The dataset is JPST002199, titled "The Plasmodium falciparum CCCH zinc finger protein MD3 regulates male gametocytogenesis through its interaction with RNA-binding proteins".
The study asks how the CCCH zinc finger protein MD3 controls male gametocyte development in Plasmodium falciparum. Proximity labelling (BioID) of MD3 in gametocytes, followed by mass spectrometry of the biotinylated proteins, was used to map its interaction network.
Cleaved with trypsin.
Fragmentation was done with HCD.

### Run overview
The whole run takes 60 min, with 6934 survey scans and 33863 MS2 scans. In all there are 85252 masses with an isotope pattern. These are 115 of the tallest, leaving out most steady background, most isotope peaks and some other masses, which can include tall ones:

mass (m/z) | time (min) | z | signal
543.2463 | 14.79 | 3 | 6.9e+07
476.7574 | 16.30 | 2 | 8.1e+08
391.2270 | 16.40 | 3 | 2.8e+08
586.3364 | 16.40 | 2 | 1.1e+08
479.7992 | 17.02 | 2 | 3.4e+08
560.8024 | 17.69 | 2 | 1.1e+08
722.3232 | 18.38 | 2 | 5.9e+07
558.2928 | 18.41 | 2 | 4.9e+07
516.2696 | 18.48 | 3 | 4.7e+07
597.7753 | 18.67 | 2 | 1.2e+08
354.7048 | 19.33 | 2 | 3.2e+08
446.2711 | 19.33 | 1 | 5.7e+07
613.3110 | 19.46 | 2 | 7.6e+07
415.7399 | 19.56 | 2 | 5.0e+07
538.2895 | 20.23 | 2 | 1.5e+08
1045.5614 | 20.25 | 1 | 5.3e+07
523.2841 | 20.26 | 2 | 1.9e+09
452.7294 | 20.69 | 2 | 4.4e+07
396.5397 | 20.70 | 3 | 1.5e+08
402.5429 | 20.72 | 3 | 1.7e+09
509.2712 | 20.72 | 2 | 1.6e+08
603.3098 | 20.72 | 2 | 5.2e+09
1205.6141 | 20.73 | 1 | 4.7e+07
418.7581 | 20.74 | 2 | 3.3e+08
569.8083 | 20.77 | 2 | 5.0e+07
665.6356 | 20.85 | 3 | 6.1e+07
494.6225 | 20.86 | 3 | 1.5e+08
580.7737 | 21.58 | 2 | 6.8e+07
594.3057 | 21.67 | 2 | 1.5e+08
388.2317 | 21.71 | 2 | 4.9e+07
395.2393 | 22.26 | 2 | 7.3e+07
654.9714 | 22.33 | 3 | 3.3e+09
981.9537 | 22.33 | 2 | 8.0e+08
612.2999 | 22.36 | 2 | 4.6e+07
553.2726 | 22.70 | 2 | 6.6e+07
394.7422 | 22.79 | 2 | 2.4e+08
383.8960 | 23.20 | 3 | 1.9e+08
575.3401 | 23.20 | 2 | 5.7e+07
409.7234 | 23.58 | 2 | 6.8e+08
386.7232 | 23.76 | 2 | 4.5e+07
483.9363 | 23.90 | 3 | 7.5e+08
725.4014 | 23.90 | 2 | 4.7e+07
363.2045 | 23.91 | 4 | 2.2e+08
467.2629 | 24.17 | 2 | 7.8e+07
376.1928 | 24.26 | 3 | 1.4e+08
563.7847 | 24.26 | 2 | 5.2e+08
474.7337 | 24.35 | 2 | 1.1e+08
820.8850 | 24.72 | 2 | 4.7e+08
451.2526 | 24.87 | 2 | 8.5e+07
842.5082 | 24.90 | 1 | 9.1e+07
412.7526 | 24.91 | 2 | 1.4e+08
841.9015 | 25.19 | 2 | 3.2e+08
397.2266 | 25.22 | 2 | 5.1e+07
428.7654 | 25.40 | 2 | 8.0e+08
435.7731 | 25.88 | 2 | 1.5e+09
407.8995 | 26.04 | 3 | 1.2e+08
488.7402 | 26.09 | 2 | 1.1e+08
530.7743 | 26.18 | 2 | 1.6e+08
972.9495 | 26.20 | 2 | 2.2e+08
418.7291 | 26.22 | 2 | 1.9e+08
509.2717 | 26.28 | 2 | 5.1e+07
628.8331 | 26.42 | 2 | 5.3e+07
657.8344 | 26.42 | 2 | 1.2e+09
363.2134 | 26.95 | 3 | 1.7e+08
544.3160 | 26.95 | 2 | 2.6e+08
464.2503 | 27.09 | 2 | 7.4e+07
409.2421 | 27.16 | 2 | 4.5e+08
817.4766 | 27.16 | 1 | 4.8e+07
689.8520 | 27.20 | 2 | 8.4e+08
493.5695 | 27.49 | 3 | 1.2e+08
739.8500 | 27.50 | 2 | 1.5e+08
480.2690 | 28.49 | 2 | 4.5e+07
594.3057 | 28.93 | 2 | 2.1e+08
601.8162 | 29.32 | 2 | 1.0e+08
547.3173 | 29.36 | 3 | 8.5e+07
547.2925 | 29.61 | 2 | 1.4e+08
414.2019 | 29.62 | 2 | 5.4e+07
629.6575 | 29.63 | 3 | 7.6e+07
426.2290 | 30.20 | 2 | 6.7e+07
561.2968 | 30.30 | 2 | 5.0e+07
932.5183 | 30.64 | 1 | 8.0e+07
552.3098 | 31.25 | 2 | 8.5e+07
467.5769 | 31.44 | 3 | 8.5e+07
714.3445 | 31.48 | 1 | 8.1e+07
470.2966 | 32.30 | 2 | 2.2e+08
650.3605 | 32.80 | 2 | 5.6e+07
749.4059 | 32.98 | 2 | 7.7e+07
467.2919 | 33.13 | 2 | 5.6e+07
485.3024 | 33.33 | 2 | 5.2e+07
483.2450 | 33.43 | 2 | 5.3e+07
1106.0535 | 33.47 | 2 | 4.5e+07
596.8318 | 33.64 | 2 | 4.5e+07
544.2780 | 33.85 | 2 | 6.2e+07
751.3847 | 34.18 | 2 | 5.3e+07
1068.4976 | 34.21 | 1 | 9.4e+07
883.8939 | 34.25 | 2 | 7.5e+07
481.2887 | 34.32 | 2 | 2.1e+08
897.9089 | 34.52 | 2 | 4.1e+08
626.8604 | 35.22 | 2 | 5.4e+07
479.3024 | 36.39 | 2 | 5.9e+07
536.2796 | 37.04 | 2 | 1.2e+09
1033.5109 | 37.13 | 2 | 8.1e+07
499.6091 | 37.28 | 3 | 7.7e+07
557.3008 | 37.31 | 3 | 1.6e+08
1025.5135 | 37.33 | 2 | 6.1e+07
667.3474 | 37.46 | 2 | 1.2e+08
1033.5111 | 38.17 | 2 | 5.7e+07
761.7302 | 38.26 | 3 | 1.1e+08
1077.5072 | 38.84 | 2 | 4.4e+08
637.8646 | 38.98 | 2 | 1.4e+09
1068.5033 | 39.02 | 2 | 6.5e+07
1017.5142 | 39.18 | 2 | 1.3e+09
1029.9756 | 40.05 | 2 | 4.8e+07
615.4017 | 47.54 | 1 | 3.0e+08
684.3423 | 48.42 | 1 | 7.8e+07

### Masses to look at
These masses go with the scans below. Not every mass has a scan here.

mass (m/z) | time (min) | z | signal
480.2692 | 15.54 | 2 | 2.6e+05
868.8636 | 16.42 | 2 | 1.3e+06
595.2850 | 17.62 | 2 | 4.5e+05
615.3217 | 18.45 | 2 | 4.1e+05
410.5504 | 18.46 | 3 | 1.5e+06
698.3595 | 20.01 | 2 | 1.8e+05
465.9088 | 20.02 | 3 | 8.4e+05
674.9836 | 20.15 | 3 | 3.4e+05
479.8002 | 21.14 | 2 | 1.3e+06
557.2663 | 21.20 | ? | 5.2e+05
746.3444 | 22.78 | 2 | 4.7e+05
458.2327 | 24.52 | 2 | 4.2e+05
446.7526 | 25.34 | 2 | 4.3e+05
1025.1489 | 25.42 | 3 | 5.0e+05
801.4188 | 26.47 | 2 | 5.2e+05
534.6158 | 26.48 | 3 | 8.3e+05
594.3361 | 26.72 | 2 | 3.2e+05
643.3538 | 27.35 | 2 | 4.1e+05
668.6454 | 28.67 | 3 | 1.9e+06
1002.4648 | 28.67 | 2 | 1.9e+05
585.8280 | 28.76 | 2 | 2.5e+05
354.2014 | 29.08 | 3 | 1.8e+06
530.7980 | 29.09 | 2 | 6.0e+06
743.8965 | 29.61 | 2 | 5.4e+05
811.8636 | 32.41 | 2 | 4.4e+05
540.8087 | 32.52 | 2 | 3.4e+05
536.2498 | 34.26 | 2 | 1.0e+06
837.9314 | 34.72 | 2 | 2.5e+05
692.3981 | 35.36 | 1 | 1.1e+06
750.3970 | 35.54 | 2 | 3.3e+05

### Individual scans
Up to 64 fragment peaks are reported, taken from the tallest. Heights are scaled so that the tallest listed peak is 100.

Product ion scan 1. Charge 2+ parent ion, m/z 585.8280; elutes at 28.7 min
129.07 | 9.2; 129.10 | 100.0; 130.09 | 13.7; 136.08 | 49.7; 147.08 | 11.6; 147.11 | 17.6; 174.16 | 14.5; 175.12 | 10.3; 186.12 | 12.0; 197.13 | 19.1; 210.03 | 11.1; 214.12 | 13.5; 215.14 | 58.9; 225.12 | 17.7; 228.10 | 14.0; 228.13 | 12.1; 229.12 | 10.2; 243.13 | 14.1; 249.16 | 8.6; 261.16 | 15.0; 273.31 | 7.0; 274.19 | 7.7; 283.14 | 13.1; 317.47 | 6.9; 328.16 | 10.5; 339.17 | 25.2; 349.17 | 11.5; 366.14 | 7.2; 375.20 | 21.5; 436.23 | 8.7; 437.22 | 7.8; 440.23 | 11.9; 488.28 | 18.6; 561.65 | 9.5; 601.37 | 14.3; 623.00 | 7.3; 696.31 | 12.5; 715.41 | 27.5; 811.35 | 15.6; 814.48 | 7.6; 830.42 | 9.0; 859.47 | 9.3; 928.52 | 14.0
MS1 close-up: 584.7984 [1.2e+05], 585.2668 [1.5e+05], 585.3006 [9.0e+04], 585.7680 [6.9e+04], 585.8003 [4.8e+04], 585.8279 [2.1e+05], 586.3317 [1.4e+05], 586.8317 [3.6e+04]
Ion assignments: y1 = 147.11, y2 = 261.16, y3 = 375.20, y4 = 488.28, y5 = 601.37, y6 = 715.41, y7 = 814.48, y8 = 928.52, b2 = 243.13, y1-H2O = 129.10, y1-NH3 = 130.09, b2-H2O = 225.12, b3-H2O = 339.17, a2 = 215.14, int. NVN = 328.16
Ranked matches: {"EINVNIINNK": "almost certain, 99%"}

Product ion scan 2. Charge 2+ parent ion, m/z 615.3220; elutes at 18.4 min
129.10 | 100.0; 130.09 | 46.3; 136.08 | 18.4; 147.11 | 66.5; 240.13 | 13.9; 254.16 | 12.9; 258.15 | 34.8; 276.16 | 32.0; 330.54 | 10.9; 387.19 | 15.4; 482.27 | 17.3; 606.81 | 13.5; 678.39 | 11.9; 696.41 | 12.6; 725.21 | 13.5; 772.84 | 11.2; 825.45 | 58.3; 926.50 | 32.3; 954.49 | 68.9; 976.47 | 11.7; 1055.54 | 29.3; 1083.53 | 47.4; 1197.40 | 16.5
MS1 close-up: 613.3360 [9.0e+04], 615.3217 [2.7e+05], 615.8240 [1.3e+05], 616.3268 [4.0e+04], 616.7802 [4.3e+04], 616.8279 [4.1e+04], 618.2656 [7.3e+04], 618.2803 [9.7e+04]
Ion assignments: y1 = 147.11, y2 = 276.16, y8 = 976.47, b2 = 254.16, b4 = 482.27, b6 = 696.41, b7 = 825.45, b8 = 954.49, b9 = 1083.53, y1-H2O = 129.10, y1-NH3 = 130.09, y2-H2O = 258.15, y3-H2O = 387.19, b6-H2O = 678.39, a9 = 1055.54, parent-NH3++ = 606.81
Ranked matches: {"PRVELTEEEK": "almost certain, 99%"}

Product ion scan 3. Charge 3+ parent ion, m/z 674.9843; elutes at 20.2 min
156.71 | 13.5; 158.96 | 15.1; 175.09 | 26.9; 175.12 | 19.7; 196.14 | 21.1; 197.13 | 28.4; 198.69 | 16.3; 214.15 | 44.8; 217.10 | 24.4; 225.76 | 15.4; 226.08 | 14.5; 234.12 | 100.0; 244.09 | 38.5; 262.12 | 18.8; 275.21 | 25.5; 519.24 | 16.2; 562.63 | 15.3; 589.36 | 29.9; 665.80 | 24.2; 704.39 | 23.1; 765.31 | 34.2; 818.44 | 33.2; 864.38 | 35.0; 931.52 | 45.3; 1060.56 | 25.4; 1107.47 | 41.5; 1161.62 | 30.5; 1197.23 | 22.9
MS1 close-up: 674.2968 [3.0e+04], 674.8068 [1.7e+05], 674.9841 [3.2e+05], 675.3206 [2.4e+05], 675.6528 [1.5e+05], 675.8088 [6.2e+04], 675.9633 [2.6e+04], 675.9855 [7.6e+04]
Ion assignments: y2 = 275.21, y5 = 589.36, y6 = 704.39, y7 = 818.44, y8 = 931.52, y9 = 1060.56, y10 = 1161.62, b2 = 262.12, a2 = 234.12, int. EN-H2O = 226.08, int. EN = 244.09
Ranked matches: {"NFEENNNTELNDSNIKK": "almost certain, 99%"}

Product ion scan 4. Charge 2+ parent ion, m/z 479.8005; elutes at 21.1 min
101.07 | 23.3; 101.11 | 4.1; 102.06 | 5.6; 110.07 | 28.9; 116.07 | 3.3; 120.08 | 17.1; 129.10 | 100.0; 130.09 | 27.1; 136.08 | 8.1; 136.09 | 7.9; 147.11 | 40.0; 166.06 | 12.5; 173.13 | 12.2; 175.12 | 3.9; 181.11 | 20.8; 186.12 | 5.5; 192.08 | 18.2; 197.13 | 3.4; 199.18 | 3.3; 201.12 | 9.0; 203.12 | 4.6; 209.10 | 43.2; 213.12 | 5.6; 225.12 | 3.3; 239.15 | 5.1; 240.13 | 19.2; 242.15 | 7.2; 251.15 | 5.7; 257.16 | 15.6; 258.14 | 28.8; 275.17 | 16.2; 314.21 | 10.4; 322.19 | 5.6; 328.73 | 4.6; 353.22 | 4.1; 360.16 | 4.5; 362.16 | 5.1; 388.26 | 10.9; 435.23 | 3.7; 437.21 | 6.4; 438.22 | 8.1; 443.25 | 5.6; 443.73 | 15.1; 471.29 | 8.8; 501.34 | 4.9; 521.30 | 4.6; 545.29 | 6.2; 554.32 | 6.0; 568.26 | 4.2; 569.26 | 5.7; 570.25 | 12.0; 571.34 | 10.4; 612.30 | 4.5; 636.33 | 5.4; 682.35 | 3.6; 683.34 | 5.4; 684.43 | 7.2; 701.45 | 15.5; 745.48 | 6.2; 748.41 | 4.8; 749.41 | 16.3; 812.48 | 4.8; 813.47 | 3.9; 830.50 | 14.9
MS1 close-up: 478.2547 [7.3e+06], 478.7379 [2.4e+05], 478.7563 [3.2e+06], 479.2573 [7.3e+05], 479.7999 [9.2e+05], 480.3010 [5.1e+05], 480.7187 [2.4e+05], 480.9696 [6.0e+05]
Ion assignments: y1 = 147.11, y2 = 275.17, y3 = 388.26, y4 = 501.34, y6 = 701.45, y7 = 830.50, b2 = 258.14, b5 = 571.34, b6 = 684.43, b7 = 812.48, y1-H2O = 129.10, y1-NH3 = 130.09, y2-H2O = 257.16, y7-NH3 = 813.47, b2-H2O = 240.13, b5-NH3 = 554.32, a1 = 101.11, parent-NH3++ = 471.29, int. SLL = 314.21, int. ESLL = 443.25, Imm-Q = 101.07, Imm-E = 102.06
Ranked matches: {"KESLLLQK": "almost certain, 98%"}

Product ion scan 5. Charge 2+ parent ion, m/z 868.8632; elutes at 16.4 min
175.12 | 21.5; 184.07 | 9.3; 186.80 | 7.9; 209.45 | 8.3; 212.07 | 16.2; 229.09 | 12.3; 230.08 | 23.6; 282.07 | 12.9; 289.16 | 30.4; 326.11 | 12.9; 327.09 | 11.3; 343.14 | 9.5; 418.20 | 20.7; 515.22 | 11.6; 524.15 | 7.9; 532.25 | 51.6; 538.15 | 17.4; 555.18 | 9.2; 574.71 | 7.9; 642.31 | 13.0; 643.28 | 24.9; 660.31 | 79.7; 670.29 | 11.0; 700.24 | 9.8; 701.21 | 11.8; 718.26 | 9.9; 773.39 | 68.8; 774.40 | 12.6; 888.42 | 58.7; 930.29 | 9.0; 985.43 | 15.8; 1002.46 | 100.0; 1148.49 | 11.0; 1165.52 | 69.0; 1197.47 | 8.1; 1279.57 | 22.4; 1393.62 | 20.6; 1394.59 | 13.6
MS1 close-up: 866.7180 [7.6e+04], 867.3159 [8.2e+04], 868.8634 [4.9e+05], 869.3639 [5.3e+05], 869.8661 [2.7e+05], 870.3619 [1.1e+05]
Ion assignments: y1 = 175.12, y2 = 289.16, y3 = 418.20, y4 = 532.25, y5 = 660.31, y6 = 773.39, y7 = 888.42, y8 = 1002.46, y9 = 1165.52, y10 = 1279.57, b2 = 230.08, y4-NH3 = 515.22, y5-NH3 = 643.28, y8-NH3 = 985.43, y9-NH3 = 1148.49, b2-H2O = 212.07, b3-H2O = 326.11, b3-NH3 = 327.09, b5-NH3 = 555.18, int. NN = 229.09, int. NNN = 343.14
Ranked matches: {"DNNNNYNDIQNENR": "almost certain, 99%"}

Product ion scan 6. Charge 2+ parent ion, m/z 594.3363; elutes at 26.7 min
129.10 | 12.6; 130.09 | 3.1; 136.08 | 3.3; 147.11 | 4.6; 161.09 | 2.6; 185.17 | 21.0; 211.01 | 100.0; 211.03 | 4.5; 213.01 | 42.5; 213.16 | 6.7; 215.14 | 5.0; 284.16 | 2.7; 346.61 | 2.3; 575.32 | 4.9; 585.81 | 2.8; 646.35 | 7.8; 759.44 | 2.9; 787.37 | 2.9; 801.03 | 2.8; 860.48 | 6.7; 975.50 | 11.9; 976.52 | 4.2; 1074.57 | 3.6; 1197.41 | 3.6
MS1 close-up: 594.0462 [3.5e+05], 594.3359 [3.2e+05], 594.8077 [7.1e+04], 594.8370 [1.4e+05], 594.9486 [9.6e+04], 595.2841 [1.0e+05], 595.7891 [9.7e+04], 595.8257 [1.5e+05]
Ion assignments: y1 = 147.11, y5 = 575.32, y6 = 646.35, y7 = 759.44, y8 = 860.48, y9 = 975.50, y10 = 1074.57, b2 = 213.16, y1-H2O = 129.10, y1-NH3 = 130.09, a2 = 185.17
Ranked matches: {"IVDTIANSLNK": "almost certain, 99%"}

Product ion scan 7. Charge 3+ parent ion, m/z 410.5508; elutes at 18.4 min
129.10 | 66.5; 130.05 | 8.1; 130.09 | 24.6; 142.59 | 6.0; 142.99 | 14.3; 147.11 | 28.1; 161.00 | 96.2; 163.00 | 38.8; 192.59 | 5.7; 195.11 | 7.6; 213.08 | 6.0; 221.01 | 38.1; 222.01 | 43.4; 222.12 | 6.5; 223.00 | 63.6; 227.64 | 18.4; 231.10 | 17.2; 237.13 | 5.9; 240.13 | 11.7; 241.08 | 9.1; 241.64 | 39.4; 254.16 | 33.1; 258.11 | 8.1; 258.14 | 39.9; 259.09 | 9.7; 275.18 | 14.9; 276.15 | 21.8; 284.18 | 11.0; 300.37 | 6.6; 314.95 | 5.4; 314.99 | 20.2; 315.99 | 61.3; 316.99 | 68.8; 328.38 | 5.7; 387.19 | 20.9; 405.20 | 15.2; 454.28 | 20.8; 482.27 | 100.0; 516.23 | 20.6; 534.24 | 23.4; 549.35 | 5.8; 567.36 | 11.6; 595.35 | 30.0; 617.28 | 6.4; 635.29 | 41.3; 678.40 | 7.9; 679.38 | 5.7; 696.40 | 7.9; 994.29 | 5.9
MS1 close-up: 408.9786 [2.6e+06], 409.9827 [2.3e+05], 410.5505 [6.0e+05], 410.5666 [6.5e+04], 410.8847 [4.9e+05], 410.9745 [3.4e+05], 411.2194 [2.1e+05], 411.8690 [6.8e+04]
The same neutral mass as scan 2, in a different charge state and at about the same time. The peaks in common include scan 2's b2, b4, b6, y1 and y2.
Ion assignments: y1 = 147.11, y2 = 276.15, y4 = 534.24, y5 = 635.29, b2 = 254.16, b4 = 482.27, b4++ = 241.64, b5 = 595.35, b6 = 696.40, y1-H2O = 129.10, y1-NH3 = 130.09, y2-H2O = 258.14, y3-H2O = 387.19, y4-H2O = 516.23, y5-H2O = 617.28, b2-NH3 = 237.13, b6-NH3 = 679.38, a4 = 454.28, a5 = 567.36
Ranked matches: {"PRVELTEEEK": "almost certain, 99%"}

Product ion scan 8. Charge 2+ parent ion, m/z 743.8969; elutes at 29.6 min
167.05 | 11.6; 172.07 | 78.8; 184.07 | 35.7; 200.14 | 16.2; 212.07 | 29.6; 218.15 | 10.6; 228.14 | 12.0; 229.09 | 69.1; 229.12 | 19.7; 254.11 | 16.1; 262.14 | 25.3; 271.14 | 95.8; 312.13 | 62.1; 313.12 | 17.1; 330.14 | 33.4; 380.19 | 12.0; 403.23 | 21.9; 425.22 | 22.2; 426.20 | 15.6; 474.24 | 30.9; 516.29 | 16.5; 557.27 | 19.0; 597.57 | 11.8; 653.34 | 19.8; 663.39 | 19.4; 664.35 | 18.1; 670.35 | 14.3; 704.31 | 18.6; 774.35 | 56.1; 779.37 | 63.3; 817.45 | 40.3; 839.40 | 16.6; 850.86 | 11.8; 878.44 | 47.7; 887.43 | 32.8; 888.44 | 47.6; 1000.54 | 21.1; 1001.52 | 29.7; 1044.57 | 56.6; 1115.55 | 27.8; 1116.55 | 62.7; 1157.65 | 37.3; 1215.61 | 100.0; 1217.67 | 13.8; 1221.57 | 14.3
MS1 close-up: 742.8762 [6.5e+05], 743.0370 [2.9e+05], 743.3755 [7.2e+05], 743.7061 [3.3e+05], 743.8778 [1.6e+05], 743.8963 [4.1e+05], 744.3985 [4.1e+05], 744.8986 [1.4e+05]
Ion assignments: y2 = 262.14, y7 = 817.45, y9 = 1044.57, y10 = 1157.65, b2 = 229.09, b3 = 330.14, b5 = 557.27, b6 = 670.35, b2-NH3 = 212.07, b3-H2O = 312.13, b3-NH3 = 313.12, b4-H2O = 425.22, b4-NH3 = 426.20, b6-NH3 = 653.34
Ranked matches: {"NNTININNTIIDK": "almost certain, 99%"}
Another precursor seems to contribute: NGVVDIIANDQGNR, 2+, precursor 742.88. Ions: b2 = 172.07, b3 = 271.14, y4 = 474.24, y7 = 774.35, y8 = 887.43, y10 = 1115.55

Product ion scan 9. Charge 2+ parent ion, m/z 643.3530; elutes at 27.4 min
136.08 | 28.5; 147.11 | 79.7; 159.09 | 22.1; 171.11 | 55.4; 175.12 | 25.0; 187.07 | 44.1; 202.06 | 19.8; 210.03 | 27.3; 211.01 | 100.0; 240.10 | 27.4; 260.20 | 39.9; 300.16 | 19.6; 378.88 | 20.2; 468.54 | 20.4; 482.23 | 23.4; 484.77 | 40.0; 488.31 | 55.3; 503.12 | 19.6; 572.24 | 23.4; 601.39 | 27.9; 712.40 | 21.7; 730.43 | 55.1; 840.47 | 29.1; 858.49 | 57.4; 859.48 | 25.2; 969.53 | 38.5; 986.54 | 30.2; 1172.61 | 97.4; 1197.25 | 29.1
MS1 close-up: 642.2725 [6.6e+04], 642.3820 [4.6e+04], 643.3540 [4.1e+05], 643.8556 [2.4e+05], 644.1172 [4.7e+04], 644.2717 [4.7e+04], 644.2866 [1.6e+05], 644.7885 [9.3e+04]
Ion assignments: y1 = 147.11, y2 = 260.20, y4 = 488.31, y5 = 601.39, y6 = 730.43, y7 = 858.49, y8 = 986.54, y10 = 1172.61, b2 = 171.11, b3 = 300.16, y7-H2O = 840.47, y8-NH3 = 969.53, y8-H2O++ = 484.77, int. GE = 187.07
Ranked matches: {"IGEQQEIEVIK": "almost certain, 99%"}

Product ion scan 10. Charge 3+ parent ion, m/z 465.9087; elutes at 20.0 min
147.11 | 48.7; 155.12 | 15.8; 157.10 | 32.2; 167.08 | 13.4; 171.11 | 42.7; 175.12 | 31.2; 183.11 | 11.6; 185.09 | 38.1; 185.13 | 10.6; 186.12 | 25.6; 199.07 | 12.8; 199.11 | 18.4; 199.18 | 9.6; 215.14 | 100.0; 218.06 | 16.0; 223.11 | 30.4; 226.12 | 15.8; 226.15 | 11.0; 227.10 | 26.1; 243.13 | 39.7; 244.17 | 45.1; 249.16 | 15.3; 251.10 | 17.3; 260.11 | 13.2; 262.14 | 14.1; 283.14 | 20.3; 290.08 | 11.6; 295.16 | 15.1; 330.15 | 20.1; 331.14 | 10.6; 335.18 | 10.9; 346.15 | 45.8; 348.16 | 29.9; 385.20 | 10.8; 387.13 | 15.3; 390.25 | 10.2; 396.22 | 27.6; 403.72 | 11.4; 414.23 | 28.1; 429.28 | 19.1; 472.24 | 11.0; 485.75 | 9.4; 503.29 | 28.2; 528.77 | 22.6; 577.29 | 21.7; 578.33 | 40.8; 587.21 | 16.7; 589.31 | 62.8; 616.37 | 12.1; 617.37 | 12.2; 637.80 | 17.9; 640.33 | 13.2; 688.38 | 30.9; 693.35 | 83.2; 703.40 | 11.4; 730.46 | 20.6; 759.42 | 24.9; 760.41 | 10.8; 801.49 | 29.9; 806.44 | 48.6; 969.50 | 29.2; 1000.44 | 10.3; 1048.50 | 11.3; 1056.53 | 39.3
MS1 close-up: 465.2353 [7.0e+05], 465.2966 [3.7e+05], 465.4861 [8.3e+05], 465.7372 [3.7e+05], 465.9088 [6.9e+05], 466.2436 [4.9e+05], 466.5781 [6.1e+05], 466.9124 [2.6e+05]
Ion assignments: y1 = 175.12, y3 = 390.25, y5 = 578.33, y6 = 693.35, y7 = 806.44, y7++ = 403.72, y8 = 969.50, y9 = 1056.53, y9++ = 528.77, y10++ = 577.29, y10+++ = 385.20, b2 = 243.13, a2 = 215.14, int. PSY-H2O = 330.15, int. PSY = 348.16
Ranked matches: {"IEPSYIDSTSKR": "almost certain, 99%"}
Another precursor seems to contribute: AVGDKLPEC(+57.02)EAVC(+57.02)GKPK, 4+, precursor 465.24. Ions: y1 = 147.11, b2 = 171.11, y2 = 244.17, y4 = 429.28, y5 = 589.31, y6 = 688.38, y7 = 759.42, y9 = 1048.50

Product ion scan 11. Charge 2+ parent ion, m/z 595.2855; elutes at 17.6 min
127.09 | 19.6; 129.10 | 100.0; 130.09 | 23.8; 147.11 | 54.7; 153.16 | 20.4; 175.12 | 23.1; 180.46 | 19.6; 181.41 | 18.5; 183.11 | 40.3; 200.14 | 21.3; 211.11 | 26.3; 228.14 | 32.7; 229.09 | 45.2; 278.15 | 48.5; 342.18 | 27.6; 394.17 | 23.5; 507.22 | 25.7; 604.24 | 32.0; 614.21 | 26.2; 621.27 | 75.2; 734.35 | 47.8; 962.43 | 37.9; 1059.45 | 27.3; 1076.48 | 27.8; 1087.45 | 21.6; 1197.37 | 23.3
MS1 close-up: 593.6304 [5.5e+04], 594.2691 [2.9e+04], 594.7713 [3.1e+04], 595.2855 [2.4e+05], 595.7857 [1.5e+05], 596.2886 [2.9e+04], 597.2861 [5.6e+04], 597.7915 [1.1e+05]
Ion assignments: y1 = 147.11, y2 = 278.15, y4 = 507.22, y5 = 621.27, y6 = 734.35, y8 = 962.43, y9 = 1076.48, b2 = 228.14, b3 = 342.18, y1-H2O = 129.10, y1-NH3 = 130.09, y5-NH3 = 604.24, y9-NH3 = 1059.45, b2-NH3 = 211.11, a2 = 200.14, int. NN = 229.09
Ranked matches: {"INNNINNDMK": "almost certain, 99%"}

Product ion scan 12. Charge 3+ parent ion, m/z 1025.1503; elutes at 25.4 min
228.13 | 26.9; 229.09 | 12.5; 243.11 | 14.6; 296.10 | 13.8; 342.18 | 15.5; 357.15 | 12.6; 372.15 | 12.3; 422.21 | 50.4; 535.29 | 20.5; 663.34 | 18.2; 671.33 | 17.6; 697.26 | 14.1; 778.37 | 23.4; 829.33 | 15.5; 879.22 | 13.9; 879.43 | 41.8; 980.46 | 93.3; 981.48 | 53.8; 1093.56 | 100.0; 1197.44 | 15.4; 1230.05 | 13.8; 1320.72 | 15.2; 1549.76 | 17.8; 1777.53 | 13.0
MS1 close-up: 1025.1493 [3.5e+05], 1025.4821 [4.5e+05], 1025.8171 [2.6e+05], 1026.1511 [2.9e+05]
Ion assignments: y4 = 422.21, y5 = 535.29, y6 = 663.34, y7 = 778.37, y8 = 879.43, y9 = 980.46, y10 = 1093.56, b2 = 228.13, b3 = 342.18, int. NN = 229.09, int. NQ = 243.11, int. NNQ = 357.15, int. NQE = 372.15
Ranked matches: {"INNQENNNNNNNKNNNIITTDQIGSMK": "highly likely, 90%"}

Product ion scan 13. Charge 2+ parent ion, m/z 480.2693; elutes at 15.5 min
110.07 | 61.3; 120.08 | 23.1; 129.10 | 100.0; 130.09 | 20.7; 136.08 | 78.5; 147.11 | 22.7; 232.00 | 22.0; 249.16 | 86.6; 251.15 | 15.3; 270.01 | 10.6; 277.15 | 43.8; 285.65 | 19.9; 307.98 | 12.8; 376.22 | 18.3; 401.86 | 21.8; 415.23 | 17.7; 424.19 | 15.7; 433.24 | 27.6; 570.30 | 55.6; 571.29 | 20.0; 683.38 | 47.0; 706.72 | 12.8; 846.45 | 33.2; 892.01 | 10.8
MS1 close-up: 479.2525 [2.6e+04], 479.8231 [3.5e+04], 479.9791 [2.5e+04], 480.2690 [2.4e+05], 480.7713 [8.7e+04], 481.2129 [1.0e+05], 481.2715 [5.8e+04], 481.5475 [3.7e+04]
Ion assignments: y1 = 147.11, y3 = 376.22, y4 = 433.24, y5 = 570.30, y5++ = 285.65, y6 = 683.38, y7 = 846.45, b2 = 277.15, y1-H2O = 129.10, y1-NH3 = 130.09, y4-H2O = 415.23, a2 = 249.16, int. IH = 251.15, int. HGTQ = 424.19, Imm-H = 110.07, Imm-Y = 136.08
Ranked matches: {"IYIHGTQK": "almost certain, 99%"}

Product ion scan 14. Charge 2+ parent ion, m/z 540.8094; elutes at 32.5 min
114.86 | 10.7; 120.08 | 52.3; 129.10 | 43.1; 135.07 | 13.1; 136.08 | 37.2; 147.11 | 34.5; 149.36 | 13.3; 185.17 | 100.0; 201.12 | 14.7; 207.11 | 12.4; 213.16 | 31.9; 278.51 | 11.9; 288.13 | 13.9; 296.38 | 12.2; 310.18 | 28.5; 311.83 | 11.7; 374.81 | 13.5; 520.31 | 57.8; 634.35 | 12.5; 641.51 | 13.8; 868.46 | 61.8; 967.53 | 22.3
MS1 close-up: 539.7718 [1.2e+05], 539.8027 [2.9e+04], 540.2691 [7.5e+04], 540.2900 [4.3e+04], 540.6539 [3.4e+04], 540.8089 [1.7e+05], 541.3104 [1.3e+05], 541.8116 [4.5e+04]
Ion assignments: y1 = 147.11, y2 = 310.18, y4 = 520.31, y5 = 634.35, y7 = 868.46, y8 = 967.53, b2 = 213.16, y1-H2O = 129.10, a2 = 185.17, Imm-F = 120.08, Imm-Y = 136.08
Ranked matches: {"IVSFNPIYK": "almost certain, 99%"}

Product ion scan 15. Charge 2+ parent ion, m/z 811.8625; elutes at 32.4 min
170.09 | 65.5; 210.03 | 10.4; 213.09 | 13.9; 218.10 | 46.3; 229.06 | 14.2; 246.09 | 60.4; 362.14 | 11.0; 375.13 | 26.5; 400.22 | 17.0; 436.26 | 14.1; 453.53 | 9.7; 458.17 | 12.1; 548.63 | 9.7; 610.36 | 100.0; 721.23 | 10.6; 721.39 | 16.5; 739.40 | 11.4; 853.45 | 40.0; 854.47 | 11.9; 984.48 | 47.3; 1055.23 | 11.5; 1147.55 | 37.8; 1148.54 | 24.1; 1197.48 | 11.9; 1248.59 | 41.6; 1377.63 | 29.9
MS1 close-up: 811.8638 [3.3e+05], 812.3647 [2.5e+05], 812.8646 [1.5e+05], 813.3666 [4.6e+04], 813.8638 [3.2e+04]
Ion assignments: y4 = 400.22, y6 = 610.36, y7 = 739.40, y8 = 853.45, y9 = 984.48, y10 = 1147.55, y11 = 1248.59, y12 = 1377.63, b2 = 246.09, b3 = 375.13, y7-H2O = 721.39, b2-NH3 = 229.06, b4-H2O = 458.17, a2 = 218.10, int. MET = 362.14
Ranked matches: {"NMETYMNEPID(-18.01)GVK": "highly likely, 85%", "something else": "less likely, 15%"}

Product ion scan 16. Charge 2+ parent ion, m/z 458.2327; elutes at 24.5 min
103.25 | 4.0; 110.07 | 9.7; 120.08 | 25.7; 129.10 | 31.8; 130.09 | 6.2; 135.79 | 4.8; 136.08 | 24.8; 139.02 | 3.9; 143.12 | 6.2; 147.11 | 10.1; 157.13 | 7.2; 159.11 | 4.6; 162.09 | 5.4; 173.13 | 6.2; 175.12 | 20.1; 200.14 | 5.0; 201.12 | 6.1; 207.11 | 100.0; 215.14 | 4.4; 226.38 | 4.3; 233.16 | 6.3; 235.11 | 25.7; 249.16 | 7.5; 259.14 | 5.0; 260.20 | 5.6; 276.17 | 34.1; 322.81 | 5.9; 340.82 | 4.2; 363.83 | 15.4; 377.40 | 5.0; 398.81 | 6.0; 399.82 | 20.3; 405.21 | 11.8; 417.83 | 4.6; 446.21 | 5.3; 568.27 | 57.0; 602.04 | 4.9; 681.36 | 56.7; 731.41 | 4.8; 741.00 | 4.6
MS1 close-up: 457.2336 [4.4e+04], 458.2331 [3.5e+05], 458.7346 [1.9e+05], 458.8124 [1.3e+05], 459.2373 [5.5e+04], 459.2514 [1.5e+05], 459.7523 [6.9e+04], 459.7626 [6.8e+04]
Ion assignments: y1 = 175.12, y2 = 276.17, y3 = 405.21, y4 = 568.27, y5 = 681.36, b2 = 235.11, y2-NH3 = 259.14, a2 = 207.11, Imm-F = 120.08, Imm-Y = 136.08
Ranked matches: {"SFIYETR": "almost certain, 99%"}

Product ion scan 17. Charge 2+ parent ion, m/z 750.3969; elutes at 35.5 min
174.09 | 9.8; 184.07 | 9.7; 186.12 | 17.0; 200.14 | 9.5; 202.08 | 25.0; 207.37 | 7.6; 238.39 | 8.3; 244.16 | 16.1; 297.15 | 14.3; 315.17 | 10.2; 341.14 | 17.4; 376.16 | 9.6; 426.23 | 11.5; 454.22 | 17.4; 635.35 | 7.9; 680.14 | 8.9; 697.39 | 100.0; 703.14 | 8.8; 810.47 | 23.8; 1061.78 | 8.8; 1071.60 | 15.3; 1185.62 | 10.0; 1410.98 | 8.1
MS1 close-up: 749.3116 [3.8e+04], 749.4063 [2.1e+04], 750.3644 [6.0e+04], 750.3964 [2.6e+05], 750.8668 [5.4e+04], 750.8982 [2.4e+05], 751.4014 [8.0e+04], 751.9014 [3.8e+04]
Ion assignments: y2 = 244.16, y6 = 697.39, y7 = 810.47, y9 = 1071.60, y10 = 1185.62, b2 = 202.08, b3 = 315.17, b2-H2O = 184.07, b3-H2O = 297.15, a2 = 174.09, int. PEN = 341.14, int. NNF = 376.16
Ranked matches: {"NSINNFIPENLPK": "almost certain, 99%"}

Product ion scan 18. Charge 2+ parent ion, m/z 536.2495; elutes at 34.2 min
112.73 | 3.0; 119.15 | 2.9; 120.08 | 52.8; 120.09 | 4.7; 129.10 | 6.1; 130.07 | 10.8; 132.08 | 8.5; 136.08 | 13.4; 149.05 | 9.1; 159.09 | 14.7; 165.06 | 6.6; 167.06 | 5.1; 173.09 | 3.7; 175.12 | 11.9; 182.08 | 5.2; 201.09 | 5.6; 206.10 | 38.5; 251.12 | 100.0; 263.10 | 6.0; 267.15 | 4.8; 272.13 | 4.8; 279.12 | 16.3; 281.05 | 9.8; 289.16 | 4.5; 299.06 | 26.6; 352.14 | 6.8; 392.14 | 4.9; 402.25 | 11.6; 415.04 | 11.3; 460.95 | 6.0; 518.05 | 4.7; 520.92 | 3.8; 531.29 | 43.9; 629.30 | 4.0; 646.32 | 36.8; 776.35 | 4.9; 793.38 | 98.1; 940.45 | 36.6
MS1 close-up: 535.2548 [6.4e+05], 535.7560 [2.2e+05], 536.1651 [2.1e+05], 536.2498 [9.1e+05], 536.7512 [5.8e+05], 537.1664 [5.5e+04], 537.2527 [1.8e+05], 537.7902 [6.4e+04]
Ion assignments: y1 = 175.12, y2 = 289.16, y3 = 402.25, y4 = 531.29, y5 = 646.32, y6 = 793.38, y7 = 940.45, b2 = 279.12, y2-NH3 = 272.13, y6-NH3 = 776.35, a2 = 251.12, int. FD = 263.10, int. FDE = 392.14, Imm-F = 120.08
Ranked matches: {"MFFDELNR": "almost certain, 99%"}

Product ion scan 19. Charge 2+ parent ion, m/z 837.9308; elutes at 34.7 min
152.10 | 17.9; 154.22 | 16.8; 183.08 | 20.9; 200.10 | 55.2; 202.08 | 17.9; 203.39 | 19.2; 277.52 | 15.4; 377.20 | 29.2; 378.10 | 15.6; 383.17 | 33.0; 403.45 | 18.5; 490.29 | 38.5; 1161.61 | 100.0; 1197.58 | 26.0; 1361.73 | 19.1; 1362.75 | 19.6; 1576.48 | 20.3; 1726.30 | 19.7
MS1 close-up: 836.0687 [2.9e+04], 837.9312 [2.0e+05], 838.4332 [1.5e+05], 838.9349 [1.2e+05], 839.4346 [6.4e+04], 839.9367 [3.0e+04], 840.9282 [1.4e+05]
Ion assignments: y3 = 377.20, y4 = 490.29, y10 = 1161.61, y12 = 1361.73, b2 = 200.10, b2-NH3 = 183.08, b4-H2O = 383.17
Ranked matches: {"AQNSISQEVDILTEK": "highly likely, 90%"}

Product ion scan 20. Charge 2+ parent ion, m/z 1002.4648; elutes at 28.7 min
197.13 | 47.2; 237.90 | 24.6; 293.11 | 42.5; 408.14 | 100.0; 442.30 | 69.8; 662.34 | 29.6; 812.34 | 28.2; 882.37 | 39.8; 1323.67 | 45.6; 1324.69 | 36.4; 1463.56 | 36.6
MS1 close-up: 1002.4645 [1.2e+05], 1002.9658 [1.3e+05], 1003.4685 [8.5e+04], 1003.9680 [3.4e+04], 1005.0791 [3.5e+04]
Ion assignments: y4 = 442.30, y12 = 1323.67, y12++ = 662.34, b2 = 293.11, b3 = 408.14, b12 = 1463.56, int. VP = 197.13
Ranked matches: {"YEDIC(+57.02)PTSHNMDVPVVK": "highly likely, 90%"}

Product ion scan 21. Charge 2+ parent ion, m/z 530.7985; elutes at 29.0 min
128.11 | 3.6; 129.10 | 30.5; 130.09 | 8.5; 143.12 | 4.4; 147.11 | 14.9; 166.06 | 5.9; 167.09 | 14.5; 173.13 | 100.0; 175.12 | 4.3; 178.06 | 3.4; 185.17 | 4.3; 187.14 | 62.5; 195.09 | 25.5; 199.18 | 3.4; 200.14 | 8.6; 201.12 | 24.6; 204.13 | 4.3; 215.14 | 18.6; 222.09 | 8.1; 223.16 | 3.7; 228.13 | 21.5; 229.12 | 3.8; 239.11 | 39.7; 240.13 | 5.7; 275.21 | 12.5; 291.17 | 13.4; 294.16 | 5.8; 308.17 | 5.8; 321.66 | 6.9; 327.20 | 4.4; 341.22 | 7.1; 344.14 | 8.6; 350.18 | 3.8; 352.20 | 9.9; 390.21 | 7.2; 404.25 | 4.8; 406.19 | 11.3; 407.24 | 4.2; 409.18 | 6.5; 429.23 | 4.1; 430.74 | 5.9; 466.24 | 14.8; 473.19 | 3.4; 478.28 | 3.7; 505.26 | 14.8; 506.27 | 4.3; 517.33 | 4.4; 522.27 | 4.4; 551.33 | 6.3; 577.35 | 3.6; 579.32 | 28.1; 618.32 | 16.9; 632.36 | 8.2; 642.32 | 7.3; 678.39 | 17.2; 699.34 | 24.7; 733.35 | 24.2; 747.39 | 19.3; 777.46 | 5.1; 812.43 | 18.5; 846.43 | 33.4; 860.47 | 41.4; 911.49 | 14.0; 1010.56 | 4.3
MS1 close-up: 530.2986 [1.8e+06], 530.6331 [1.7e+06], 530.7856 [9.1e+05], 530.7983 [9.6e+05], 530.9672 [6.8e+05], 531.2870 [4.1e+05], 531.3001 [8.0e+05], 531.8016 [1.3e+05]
Ion assignments: y1 = 147.11, y2 = 275.21, y3 = 404.25, y4 = 517.33, y5 = 632.36, y6 = 747.39, y7 = 860.47, y7++ = 430.74, b2 = 201.12, b4 = 429.23, y1-H2O = 129.10, y1-NH3 = 130.09, y5-NH3++ = 308.17, a2 = 173.13, int. LDD = 344.14, int. DDIE = 473.19
Ranked matches: {"SILDDIEKK": "almost certain, 99%"}

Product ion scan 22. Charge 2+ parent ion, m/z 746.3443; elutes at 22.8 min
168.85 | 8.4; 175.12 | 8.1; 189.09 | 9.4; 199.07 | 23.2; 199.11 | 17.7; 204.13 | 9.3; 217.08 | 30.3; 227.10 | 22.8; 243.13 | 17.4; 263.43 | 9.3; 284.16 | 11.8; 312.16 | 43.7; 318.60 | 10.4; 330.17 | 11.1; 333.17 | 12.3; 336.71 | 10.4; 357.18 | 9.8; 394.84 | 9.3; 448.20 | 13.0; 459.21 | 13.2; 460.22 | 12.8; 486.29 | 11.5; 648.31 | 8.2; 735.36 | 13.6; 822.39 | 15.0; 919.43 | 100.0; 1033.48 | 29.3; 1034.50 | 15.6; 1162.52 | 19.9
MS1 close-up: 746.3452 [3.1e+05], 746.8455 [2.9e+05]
Ion assignments: y2 = 204.13, y3 = 333.17, y4 = 448.20, y6 = 648.31, y7 = 735.36, y8 = 822.39, y9 = 919.43, y9++ = 460.22, y10 = 1033.48, y11 = 1162.52, b2 = 217.08, b3 = 330.17, b4 = 459.21, b2-H2O = 199.07, b3-H2O = 312.16, a2 = 189.09, int. LE = 243.13, int. LEN = 357.18
Ranked matches: {"DTLENPSSSLDEGK": "almost certain, 99%"}

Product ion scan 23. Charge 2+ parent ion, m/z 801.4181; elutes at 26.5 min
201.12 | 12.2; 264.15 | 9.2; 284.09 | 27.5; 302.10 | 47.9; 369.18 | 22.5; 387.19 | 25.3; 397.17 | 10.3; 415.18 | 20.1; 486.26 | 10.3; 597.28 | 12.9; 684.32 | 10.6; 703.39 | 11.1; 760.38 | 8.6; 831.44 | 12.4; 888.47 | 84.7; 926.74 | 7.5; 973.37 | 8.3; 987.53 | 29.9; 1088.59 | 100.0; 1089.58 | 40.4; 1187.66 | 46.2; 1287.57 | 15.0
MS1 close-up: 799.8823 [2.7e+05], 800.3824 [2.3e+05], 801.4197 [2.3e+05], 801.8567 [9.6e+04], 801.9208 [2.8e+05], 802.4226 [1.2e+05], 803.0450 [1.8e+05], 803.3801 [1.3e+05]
Ion assignments: y6 = 703.39, y7 = 831.44, y8 = 888.47, y9 = 987.53, y10 = 1088.59, y11 = 1187.66, b3 = 302.10, b4 = 415.18, b3-H2O = 284.09, b4-H2O = 397.17, b6-H2O = 597.28, a4 = 387.19, int. VT = 201.12
Ranked matches: {"EGDIVTVGQCRPLSK": "almost certain, 99%"}

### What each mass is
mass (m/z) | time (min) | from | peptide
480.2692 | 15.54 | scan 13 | IYIHGTQK
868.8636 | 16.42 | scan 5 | DNNNNYNDIQNENR
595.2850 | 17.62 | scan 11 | INNNINNDMK
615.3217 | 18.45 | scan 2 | PRVELTEEEK
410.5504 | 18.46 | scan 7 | PRVELTEEEK
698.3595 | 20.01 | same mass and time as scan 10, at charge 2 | IEPSYIDSTSKR
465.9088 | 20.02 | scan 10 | IEPSYIDSTSKR
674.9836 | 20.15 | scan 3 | NFEENNNTELNDSNIKK
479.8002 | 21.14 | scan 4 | KESLLLQK
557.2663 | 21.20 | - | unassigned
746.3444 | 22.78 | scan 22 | DTLENPSSSLDEGK
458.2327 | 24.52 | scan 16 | SFIYETR
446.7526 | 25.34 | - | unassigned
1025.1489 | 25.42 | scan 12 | INNQENNNNNNNKNNNIITTDQIGSMK
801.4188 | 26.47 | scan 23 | EGDIVTVGQCRPLSK
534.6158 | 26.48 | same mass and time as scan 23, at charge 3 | EGDIVTVGQCRPLSK
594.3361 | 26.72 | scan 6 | IVDTIANSLNK
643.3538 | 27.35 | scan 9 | IGEQQEIEVIK
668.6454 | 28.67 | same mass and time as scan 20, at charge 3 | YEDIC(+57.02)PTSHNMDVPVVK
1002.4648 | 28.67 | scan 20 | YEDIC(+57.02)PTSHNMDVPVVK
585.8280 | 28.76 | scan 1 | EINVNIINNK
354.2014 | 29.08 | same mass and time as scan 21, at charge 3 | SILDDIEKK
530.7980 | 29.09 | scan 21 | SILDDIEKK
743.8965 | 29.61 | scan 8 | NNTININNTIIDK
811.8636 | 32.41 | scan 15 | NMETYMNEPID(-18.01)GVK
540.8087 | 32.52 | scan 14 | IVSFNPIYK
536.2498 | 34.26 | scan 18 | MFFDELNR
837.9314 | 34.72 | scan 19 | AQNSISQEVDILTEK
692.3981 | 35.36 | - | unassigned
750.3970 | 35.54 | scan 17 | NSINNFIPENLPK